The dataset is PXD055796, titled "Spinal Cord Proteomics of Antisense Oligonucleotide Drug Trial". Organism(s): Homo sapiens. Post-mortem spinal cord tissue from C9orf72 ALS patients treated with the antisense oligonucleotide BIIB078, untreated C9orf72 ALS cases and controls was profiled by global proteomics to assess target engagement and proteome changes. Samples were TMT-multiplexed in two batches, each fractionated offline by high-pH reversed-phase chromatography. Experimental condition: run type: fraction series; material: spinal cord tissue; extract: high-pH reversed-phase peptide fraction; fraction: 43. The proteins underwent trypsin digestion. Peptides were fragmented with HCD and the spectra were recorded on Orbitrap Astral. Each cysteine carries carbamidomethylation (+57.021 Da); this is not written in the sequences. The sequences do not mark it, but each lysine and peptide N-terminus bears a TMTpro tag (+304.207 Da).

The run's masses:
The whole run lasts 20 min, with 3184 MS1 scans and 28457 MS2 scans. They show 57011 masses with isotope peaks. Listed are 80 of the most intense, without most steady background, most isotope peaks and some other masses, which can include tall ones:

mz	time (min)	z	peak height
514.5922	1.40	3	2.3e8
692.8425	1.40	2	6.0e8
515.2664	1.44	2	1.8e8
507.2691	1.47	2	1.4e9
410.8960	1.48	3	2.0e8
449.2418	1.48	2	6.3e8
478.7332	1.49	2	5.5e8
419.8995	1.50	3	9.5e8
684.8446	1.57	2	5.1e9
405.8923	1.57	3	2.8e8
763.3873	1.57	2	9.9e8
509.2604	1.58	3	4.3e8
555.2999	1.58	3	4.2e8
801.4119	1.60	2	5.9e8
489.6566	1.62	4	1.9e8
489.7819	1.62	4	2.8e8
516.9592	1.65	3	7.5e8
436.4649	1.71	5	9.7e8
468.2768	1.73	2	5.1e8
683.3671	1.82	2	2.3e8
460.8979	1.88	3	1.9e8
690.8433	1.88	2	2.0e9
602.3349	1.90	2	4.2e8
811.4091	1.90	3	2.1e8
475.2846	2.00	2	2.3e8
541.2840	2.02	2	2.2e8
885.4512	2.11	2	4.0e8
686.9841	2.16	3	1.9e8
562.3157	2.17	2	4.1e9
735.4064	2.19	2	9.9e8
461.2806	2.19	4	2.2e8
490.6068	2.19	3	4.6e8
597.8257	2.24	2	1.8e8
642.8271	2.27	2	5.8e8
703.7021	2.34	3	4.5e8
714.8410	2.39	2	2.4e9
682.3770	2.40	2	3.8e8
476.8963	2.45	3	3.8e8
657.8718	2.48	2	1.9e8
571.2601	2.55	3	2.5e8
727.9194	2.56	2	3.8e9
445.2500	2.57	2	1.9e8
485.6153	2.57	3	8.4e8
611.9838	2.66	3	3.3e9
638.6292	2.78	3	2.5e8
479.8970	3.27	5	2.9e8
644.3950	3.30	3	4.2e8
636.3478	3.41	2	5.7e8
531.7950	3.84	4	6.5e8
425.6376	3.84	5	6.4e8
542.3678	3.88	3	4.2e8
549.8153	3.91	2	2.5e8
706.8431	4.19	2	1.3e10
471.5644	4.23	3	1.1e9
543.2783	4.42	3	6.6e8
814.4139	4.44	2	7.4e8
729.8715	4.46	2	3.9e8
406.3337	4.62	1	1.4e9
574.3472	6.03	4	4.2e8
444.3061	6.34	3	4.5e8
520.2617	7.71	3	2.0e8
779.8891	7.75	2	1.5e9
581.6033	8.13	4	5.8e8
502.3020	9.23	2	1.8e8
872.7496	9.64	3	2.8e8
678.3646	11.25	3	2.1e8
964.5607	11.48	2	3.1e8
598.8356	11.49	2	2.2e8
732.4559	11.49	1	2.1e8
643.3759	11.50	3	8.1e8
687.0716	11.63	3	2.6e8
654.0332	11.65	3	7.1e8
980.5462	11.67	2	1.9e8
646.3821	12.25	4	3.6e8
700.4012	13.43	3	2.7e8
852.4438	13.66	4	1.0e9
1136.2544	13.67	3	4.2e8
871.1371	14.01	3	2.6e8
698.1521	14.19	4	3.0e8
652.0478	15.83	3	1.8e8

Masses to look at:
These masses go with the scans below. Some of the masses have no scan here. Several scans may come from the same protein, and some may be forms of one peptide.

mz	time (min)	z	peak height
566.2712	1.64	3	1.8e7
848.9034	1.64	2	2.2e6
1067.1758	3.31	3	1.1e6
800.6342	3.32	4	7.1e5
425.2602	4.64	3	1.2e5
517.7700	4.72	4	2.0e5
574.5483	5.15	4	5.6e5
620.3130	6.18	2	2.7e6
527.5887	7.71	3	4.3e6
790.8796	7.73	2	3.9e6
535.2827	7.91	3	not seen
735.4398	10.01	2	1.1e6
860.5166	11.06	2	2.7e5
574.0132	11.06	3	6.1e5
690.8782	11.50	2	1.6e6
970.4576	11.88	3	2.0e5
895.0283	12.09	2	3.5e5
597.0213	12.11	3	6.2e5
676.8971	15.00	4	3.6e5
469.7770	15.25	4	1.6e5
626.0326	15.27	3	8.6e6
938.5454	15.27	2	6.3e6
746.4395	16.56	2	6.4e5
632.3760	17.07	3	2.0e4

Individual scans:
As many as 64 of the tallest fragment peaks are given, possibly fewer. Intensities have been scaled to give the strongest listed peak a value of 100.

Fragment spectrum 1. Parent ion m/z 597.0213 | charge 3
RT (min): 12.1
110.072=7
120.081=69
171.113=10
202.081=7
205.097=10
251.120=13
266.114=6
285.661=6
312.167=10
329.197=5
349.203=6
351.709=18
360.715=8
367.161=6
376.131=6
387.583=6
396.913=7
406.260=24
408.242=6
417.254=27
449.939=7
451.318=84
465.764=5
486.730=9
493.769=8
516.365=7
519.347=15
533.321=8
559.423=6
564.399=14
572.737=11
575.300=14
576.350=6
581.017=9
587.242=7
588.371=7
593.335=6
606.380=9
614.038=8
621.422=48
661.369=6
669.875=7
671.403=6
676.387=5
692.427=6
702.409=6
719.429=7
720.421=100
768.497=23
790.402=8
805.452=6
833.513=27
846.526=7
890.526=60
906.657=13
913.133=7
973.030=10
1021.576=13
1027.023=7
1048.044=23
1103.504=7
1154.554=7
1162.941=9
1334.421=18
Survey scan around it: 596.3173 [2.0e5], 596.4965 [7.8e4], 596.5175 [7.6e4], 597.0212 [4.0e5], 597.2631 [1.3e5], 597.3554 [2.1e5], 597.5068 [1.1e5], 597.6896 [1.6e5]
Annotation: imm. F 120.081, int. LG 171.113, int. SN 202.081, int. FG 205.097, b1 406.260, y1 451.318, b2 519.347, y2 564.399, b3-H2O 588.371, b3 606.380, y3 621.422, a4 692.427, b4-H2O 702.409, b4 720.421, y4 768.497, b5 833.513, b6 890.526, b7 1021.576
Interpretation: TISNLGMFGIK
Confidence: high, 99%
Protein: Dihydrolipoyllysine-residue acetyltransferase component of pyruvate dehydrogenase complex, mitochondrial (DLAT, P10515)

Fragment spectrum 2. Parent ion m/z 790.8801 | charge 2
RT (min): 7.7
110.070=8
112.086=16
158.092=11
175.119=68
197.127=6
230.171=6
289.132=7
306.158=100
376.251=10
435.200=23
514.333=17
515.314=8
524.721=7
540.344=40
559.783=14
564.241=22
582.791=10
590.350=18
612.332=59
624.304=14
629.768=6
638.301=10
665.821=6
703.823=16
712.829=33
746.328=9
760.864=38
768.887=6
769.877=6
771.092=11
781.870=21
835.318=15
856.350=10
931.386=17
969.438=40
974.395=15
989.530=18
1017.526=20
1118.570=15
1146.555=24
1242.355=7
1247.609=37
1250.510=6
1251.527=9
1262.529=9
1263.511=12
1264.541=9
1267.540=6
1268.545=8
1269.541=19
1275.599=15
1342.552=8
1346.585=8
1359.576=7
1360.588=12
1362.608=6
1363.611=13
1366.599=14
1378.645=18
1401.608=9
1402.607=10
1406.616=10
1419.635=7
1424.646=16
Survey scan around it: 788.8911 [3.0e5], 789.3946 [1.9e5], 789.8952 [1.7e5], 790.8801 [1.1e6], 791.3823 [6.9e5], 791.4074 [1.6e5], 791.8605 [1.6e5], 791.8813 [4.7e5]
Annotation: imm. R-NH3 112.086, y1-NH3 158.092, y1 175.119, y2-NH3 289.132, y2 306.158, y3 435.200, y4 564.241, b3 612.332, prec-H2O++ 781.870, y6 856.350, y7 969.438, b6 1017.526, a7 1118.570, b7 1146.555, a8 1247.609, b8 1275.599
Interpretation: LGDLYEEEMR + a sodium ion in place of a proton (+21.982 Da) (site open)
Confidence: fairly high, 90%
Protein: Vimentin (VIM, P08670)

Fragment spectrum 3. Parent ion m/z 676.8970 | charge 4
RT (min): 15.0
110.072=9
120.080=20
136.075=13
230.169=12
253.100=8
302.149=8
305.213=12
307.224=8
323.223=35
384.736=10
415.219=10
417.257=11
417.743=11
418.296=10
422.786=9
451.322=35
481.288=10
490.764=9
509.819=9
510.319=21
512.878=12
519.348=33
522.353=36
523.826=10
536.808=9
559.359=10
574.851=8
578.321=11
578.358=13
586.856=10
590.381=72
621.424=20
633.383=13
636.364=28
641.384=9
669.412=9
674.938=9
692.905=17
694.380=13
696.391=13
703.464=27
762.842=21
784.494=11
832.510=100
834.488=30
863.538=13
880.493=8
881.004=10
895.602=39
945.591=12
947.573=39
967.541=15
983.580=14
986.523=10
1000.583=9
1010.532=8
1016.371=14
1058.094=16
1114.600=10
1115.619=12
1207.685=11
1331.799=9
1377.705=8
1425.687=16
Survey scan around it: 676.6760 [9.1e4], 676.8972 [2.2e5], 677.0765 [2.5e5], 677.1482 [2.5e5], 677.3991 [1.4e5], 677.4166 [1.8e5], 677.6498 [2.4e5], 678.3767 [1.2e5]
Annotation: -
Interpretation: no confident match

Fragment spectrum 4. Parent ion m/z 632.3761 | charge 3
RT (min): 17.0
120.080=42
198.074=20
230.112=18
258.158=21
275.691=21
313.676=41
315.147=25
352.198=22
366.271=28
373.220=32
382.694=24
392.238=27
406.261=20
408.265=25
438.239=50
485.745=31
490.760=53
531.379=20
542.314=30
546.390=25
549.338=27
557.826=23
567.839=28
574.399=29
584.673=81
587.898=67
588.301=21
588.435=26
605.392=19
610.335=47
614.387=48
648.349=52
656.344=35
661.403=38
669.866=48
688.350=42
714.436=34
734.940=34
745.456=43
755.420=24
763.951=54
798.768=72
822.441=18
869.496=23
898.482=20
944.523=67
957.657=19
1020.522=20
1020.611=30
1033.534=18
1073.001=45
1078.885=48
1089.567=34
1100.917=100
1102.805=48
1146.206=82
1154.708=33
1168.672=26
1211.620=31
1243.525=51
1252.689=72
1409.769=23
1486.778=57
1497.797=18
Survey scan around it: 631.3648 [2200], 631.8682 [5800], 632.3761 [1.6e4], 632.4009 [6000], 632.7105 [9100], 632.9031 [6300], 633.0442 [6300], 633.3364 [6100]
Annotation: -
Interpretation: unknown

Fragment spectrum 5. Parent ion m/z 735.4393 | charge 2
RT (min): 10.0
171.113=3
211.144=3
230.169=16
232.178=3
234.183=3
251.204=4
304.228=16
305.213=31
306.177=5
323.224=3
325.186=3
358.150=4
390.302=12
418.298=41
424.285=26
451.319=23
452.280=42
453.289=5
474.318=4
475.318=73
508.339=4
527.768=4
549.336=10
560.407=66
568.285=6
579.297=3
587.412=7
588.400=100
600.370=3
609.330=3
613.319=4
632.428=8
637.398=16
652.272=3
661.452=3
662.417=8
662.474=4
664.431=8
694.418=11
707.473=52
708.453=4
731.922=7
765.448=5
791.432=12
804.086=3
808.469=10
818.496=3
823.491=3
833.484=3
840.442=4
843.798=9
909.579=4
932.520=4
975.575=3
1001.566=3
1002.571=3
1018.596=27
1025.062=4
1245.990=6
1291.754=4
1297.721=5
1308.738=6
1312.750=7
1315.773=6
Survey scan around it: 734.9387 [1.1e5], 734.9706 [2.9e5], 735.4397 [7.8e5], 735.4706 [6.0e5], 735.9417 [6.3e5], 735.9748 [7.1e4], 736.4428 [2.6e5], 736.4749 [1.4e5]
Annotation: tag ion 305.213, int. PIN 325.186, int. NGW 358.150, a1 424.285, y1 451.319, b1 452.280, b2 549.336, int. PINGW 568.285, y2 637.398, b3 662.417, y3 694.418, y4-NH3 791.432, y4 808.469, b5 833.484, y6 1018.596
Interpretation: FPINGWK
Confidence: high, 99%
Protein: Phosphatidylinositol-3-phosphate phosphatase MTMR1 (MTMR1, Q13613)

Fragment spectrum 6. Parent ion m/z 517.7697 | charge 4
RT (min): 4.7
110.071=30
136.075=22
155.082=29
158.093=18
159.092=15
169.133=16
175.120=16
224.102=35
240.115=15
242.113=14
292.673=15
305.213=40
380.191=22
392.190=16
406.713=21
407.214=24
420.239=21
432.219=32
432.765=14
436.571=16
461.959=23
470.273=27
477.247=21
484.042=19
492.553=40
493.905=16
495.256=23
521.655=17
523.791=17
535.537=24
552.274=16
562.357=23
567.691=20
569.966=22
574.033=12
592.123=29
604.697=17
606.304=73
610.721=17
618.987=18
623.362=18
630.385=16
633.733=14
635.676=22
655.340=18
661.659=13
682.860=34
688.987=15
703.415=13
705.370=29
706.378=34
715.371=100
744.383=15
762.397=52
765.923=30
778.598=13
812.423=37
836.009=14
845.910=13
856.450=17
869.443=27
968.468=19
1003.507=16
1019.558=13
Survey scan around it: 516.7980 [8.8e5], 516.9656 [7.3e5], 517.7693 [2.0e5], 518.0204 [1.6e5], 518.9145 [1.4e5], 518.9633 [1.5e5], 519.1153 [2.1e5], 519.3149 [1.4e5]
Annotation: y1-NH3 158.093, y1 175.120, int. GPS-H2O 224.102, int. GPS 242.113, tag ion 305.213, y8++ 406.713, b1 420.239, y4 432.219, int. PSGPVG 495.256, b3 606.304, b4 705.370, y7 715.371, b5-H2O 744.383, b5 762.397, y8 812.423, y9 869.443, b8 1003.507
Interpretation: DGEVGPSGPVGPP(+15.99)GLAGER
Confidence: medium, 70%
Alternative assignments: other [very low, 30%]
Protein: Collagen alpha-2(V) chain (COL5A2, P05997), if the peptide is right

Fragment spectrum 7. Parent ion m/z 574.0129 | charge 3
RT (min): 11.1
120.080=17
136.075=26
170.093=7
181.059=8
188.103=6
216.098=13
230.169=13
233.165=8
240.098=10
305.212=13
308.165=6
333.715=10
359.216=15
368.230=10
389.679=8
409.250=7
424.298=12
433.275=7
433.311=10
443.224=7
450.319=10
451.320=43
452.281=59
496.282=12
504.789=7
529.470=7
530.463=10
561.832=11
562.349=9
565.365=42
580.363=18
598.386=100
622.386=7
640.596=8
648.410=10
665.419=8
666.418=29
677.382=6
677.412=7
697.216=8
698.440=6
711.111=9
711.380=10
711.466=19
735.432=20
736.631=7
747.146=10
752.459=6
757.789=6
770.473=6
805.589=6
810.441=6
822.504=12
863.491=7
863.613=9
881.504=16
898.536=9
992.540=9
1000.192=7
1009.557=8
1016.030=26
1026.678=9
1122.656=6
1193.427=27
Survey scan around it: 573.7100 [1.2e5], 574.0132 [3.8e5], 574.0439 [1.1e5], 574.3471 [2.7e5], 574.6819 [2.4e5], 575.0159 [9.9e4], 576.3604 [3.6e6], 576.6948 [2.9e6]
Annotation: imm. F 120.080, int. SQ-CO 188.103, int. SQ 216.098, tag ion 305.212, y1-H2O 433.311, y1 451.320, b1 452.281, b2 565.365, y2 598.386, b3-H2O 648.410, b3 666.418, y3 711.466, b4-H2O 735.432, y4-NH3 822.504, b5-H2O 863.491, b5 881.504, b6-NH3 992.540, b6 1009.557, b7 1122.656
Interpretation: FLTSQQLFK
Confidence: high, 99%
Protein: Brefeldin A-inhibited guanine nucleotide-exchange protein 1 (ARFGEF1, Q9Y6D6)

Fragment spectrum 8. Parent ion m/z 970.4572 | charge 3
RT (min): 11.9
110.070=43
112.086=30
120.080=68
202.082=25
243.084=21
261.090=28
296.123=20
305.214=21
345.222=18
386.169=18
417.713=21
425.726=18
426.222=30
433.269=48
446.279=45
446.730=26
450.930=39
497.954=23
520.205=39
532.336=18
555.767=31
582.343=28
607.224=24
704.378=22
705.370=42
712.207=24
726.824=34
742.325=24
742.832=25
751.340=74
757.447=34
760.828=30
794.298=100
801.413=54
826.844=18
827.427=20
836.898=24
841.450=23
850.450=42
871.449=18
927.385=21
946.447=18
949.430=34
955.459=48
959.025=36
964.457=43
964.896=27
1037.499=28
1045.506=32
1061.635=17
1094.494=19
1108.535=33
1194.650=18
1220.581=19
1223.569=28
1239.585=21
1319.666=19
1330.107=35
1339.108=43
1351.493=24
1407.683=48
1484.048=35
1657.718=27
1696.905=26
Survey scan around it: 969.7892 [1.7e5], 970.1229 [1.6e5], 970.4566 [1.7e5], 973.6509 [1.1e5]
Annotation: imm. R-NH3 112.086, imm. F 120.080, tag ion 305.214, y3 345.222, int. EAAN 386.169, y7-H2O++ 417.713, b4++ 425.726, y4 446.279, int. EENF 520.205, b6++ 555.767, b3-NH3 704.378, b9-NH3++ 742.325, b9-NH3++ M+1 742.832, b4 850.450, y8-NH3 949.430, b5-NH3 964.457, y9 1037.499, y10 1108.535, b7 1239.585, b20-NH3++ 1330.107, y13 1407.683
Interpretation: Q(+0.98)MREMEENFAVEAANYQDTIGR isolated at M+2
Confidence: low, 40%
Alternative assignments: QMREMEEN(+0.98)FAVEAANYQDTIGR isolated at M+2 [very low, 25%]; other [very low, 35%]
Protein: Vimentin (VIM, P08670), if the peptide is right

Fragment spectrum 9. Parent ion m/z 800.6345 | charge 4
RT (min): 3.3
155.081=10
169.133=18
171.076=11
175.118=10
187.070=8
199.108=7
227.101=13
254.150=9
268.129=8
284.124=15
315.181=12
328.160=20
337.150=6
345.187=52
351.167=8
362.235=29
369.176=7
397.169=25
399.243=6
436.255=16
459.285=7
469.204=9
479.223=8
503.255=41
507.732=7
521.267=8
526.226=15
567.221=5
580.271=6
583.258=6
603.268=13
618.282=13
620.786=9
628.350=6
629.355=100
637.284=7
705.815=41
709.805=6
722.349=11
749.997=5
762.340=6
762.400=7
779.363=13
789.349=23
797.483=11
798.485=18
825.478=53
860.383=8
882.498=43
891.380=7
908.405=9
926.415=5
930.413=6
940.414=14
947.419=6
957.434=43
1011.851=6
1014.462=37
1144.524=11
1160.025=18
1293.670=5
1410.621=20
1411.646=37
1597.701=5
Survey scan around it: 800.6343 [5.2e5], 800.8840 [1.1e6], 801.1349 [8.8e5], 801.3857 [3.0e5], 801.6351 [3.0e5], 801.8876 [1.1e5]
Annotation: int. GP 155.081, int. P(+15.99)G 171.076, y1 175.118, int. GE 187.070, int. PE-CO 199.108, int. PE 227.101, int. GPV 254.150, int. PP(+15.99)G 268.129, int. GPE 284.124, y3-NH3 328.160, y3 345.187, b1 362.235, int. EP(+15.99)GP 397.169, b2 459.285, int. PP(+15.99)GSN 469.204, y10++ 479.223, y5 503.255, y11++ 507.732, int. PP(+15.99)GPVG 521.267, int. PP(+15.99)GSNG 526.226, y6 618.282, b4 629.355, y15++ 705.815, y8 789.349, a6 797.483, b6 825.478, y9 860.383, b7 882.498, y10-NH3 940.414, y10 957.434, y11 1014.462, y15 1410.621
Interpretation: GPP(+15.99)GPVGPP(+15.99)GSNGPVGEP(+15.99)GPEGPAGNDGTP(+15.99)GR
Confidence: very low, 35%
Alternative assignments: other [medium, 65%]
Protein: Collagen alpha-2(V) chain (COL5A2, P05997), if the peptide is right

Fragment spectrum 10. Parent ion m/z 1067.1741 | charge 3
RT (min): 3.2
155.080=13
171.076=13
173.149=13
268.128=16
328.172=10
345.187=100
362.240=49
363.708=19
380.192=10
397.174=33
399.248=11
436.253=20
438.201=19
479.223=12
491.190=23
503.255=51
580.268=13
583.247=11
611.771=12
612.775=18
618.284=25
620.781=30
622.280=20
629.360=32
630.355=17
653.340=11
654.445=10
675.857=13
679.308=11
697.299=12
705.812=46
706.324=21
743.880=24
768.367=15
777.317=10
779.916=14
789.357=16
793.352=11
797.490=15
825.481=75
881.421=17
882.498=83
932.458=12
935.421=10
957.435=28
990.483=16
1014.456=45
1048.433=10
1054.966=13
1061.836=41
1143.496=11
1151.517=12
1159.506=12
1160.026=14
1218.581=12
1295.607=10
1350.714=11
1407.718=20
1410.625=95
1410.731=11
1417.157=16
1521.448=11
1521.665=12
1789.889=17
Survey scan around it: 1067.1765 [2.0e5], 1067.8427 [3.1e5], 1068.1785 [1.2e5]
Annotation: int. GP 155.080, int. P(+15.99)G 171.076, int. PP(+15.99)G 268.128, y3 345.187, b1 362.240, int. EP(+15.99)GP 397.174, y10++ 479.223, y5 503.255, y13-H2O++ 611.771, y6 618.284, y13++ 620.781, b4 629.360, y15-NH3++ 697.299, y15++ 705.812, y8 789.357, b6 825.481, b7 882.498, y10 957.435, y11 1014.456, y12 1143.496, y25++ 1159.506, b12 1350.714, b13 1407.718, y15 1410.625, y16-H2O 1521.665, b17 1789.889
Interpretation: GPP(+15.99)GPVGP(+15.99)PGSNGPVGEP(+15.99)GPEGPAGNDGTP(+15.99)GR
Confidence: very low, 20%
Alternative assignments: GP(+15.99)PGPVGPP(+15.99)GSNGPVGEP(+15.99)GPEGPAGNDGTP(+15.99)GR [very low, 20%]; other [low, 60%]
Protein: Collagen alpha-2(V) chain (COL5A2, P05997), if the peptide is right

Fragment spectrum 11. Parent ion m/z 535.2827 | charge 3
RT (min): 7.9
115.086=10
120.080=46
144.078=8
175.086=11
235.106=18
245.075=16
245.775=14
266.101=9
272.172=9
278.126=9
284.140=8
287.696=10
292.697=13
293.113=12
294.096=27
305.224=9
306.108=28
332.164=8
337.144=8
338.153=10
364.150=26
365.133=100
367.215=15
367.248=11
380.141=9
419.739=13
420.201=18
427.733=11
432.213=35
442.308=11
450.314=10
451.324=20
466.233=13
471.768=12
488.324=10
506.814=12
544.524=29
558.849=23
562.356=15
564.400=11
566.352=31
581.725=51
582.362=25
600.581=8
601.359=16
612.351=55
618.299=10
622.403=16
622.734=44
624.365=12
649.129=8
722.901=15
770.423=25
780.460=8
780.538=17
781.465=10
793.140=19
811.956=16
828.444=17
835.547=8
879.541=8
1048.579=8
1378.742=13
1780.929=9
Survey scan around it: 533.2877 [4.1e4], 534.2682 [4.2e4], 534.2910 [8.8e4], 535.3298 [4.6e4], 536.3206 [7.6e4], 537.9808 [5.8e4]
Annotation: -
Interpretation: no reliable match

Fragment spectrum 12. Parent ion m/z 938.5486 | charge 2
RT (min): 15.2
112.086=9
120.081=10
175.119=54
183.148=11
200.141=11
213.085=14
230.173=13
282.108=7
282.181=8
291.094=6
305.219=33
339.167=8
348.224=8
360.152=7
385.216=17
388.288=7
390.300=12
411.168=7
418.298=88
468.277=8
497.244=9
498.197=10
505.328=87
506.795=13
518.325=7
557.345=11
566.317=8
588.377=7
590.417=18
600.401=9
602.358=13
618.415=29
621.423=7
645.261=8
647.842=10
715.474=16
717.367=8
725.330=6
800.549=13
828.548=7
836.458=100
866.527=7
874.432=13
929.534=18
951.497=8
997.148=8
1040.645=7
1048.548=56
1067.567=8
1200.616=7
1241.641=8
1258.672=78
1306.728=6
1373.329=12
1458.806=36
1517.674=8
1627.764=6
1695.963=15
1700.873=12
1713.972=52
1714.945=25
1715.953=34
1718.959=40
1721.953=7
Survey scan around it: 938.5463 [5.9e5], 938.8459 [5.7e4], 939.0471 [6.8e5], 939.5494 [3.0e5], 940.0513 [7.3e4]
Annotation: imm. R-NH3 112.086, imm. F 120.081, y1 175.119, int. PN(+0.98) 213.085, y3-NH3 385.216, a1 390.300, b1 418.298, b2 505.328, a3 590.417, b3-H2O 600.401, y5 602.358, b3 618.415, b4 715.474, b5 828.548, y7 836.458, prec-H2O++ 929.534, y8 951.497, b7 1040.645, y9 1048.548, y11-NH3 1241.641, y11 1258.672, y13 1458.806
Interpretation: ISLPLPN(+0.98)FSSLNLR
Confidence: high, 99%
Protein: Vimentin (VIM, P08670)

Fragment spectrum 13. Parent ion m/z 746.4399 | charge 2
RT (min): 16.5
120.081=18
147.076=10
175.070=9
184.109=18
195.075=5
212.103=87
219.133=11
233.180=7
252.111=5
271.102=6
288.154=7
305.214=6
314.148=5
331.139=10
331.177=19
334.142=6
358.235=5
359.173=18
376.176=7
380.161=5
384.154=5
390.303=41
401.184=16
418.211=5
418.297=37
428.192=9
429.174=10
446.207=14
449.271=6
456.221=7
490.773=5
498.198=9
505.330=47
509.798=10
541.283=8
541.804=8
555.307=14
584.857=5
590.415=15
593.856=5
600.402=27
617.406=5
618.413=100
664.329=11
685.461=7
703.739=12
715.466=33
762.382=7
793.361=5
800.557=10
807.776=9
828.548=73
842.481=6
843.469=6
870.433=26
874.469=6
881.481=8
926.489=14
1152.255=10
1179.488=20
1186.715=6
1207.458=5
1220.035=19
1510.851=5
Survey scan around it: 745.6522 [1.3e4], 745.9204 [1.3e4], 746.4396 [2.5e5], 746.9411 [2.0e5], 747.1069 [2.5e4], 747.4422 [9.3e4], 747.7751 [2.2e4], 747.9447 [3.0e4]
Against scan 12, the neutral mass is about 384.22 Da lighter. Recurring here: scan 12's b1, b2, b3, b4 and b5. Shifted by that mass: scan 12's y9 to 664.329 (y6 here), y11 to 874.469 (y8 here).
Annotation: imm. F 120.081, int. SS-CO 147.076, int. SS 175.070, int. PN-CO 184.109, int. PN 212.103, y2 219.133, y3-H2O 288.154, tag ion 305.214, int. PNF 359.173, a1 390.303, b1 418.297, b2 505.330, a3 590.415, b3-H2O 600.402, b3 618.413, y6 664.329, b4 715.466, a5 800.557, b5 828.548, y8 874.469, b8 1186.715
Interpretation: ISLPLPNFSSL
Confidence: high, 99%
Protein: Vimentin (VIM, P08670)

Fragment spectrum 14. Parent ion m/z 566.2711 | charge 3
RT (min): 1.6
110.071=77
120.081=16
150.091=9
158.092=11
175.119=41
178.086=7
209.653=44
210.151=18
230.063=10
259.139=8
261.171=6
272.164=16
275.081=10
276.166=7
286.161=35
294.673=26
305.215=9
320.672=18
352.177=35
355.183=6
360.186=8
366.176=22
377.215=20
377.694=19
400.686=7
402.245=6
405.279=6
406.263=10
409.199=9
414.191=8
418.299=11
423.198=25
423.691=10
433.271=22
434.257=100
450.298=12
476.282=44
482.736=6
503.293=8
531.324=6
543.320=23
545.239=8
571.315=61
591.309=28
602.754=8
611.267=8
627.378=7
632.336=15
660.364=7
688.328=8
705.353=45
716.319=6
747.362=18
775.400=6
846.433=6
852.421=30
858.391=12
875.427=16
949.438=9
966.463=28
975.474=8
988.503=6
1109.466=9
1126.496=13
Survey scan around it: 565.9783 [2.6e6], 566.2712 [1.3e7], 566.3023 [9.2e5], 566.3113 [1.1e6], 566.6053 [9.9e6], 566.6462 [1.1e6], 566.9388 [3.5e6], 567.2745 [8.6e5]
Annotation: imm. H 110.071, imm. F 120.081, y1-NH3 158.092, y1 175.119, y2-NH3 259.139, int. CN 275.081, y2 276.166, b2++ 286.161, tag ion 305.215, y3-NH3 360.186, b3++ 366.176, y3 377.215, a1 406.263, b4-H2O++ 414.191, b4++ 423.198, b1 434.257, y4 476.282, a2 543.320, b6-NH3++ 545.239, b2 571.315, y5 591.309, b7-NH3++ 602.754, b7++ 611.267, y6-NH3 688.328, y6 705.353, y7 852.421, y8-NH3 949.438, y8 966.463, y9-NH3 1109.466, y9 1126.496
Interpretation: EHCNFNDVTTR
Confidence: high, 99%
Protein: CD59 glycoprotein (CD59, P13987)

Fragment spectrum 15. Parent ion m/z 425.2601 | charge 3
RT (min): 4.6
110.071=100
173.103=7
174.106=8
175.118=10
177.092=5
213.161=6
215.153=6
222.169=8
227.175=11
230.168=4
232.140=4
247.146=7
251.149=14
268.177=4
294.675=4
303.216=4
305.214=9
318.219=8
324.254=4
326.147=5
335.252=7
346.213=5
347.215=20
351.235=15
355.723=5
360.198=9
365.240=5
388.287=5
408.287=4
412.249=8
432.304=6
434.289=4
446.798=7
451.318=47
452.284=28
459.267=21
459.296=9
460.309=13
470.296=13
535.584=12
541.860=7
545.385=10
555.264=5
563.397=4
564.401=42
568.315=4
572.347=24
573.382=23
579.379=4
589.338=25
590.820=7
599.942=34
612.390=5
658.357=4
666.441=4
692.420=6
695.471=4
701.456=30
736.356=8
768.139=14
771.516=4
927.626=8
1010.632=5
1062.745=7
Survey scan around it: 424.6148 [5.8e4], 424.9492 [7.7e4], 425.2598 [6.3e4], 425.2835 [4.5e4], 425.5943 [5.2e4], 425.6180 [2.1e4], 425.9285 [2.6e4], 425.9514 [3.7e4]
Annotation: imm. H 110.071, y1 175.118, tag ion 305.214, y3 360.198, b1 452.284, y4 459.267, y5 572.347, b2 589.338
Interpretation: FHILVANR
Confidence: high, 98%
Protein: TOM1-like protein 2 (TOM1L2, Q6ZVM7)

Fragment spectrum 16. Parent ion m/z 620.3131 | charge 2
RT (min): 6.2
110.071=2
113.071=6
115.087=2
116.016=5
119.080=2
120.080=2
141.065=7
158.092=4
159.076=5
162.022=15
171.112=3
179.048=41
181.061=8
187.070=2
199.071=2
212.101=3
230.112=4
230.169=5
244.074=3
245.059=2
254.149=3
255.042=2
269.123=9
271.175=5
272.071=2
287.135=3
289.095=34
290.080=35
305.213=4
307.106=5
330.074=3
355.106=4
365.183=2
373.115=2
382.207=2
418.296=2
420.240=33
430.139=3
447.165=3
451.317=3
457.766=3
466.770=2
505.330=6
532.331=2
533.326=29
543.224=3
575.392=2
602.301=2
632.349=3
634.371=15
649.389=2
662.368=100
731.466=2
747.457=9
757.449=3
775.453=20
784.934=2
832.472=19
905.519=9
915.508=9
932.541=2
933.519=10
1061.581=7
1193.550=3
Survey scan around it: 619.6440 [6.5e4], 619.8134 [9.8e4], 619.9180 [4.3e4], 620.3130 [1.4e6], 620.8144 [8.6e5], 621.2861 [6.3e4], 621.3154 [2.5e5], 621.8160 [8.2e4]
Annotation: int. GT-H2O 141.065, int. GT 159.076, int. LG 171.112, y1 179.048, int. TQ-H2O 212.101, int. TQ 230.112, int. GTQ-H2O 269.123, int. GTQ 287.135, y2-H2O 289.095, y2-NH3 290.080, tag ion 305.213, y2 307.106, b1 420.240, y4-H2O 447.165, a2 505.330, b2 533.326, a3 634.371, b3 662.368, a4 747.457, b4 775.453, b5 832.472, a6 905.519, b6-H2O 915.508, b6 933.519, b7 1061.581
Interpretation: DLELGTQC
Confidence: high, 99%
Protein: Sodium- and chloride-dependent glycine transporter 2 (SLC6A5, Q9Y345)

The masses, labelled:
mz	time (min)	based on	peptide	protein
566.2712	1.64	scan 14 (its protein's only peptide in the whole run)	EHCNFNDVTTR	CD59 (rests on one peptide)
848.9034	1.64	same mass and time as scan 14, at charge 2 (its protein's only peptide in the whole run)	EHCNFNDVTTR	CD59 (rests on one peptide)
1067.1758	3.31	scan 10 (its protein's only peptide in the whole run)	GPP(+15.99)GPVGP(+15.99)PGSNGPVGEP(+15.99)GPEGPAGNDGTP(+15.99)GR (only a guess)	COL5A2, if the peptide is right (rests on one peptide)
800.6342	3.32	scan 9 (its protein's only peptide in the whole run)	GPP(+15.99)GPVGPP(+15.99)GSNGPVGEP(+15.99)GPEGPAGNDGTP(+15.99)GR (only a guess)	COL5A2, if the peptide is right (rests on one peptide)
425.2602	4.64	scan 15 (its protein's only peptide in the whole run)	FHILVANR	TOM1L2 (rests on one peptide)
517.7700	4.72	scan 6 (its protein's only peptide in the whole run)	DGEVGPSGPVGPP(+15.99)GLAGER (uncertain)	COL5A2, if the peptide is right (rests on one peptide)
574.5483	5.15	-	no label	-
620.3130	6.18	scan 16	DLELGTQC	SLC6A5
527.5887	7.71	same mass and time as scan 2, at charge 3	LGDLYEEEMR with a sodium ion in place of a proton (+21.982 Da) (unlocalised)	VIM
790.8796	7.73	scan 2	LGDLYEEEMR, carrying a sodium ion in place of a proton (+21.982 Da) at an undetermined site	VIM
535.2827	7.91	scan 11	no label	-
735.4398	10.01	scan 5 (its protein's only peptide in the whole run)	FPINGWK	MTMR1 (rests on one peptide)
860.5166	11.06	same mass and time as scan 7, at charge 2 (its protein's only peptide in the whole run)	FLTSQQLFK	ARFGEF1 (rests on one peptide)
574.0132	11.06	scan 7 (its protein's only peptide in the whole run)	FLTSQQLFK	ARFGEF1 (rests on one peptide)
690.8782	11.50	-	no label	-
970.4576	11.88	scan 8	Q(+0.98)MREMEENFAVEAANYQDTIGR isolated at M+2 (only a guess)	VIM, if the peptide is right
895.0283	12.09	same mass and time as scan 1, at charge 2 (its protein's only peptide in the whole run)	TISNLGMFGIK	DLAT (rests on one peptide)
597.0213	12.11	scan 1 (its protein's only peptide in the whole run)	TISNLGMFGIK	DLAT (rests on one peptide)
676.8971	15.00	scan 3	no label	-
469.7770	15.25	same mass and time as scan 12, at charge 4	ISLPLPN(+0.98)FSSLNLR	VIM
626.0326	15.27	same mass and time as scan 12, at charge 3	ISLPLPN(+0.98)FSSLNLR	VIM
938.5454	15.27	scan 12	ISLPLPN(+0.98)FSSLNLR	VIM
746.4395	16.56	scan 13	ISLPLPNFSSL	VIM
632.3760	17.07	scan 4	no label	-

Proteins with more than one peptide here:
- Scans 2, 12 and 13: 3 peptides of Vimentin (VIM, P08670). These scans cover residues 146-155 and 411-424 of its 466 residues. Scan 8 may belong here too.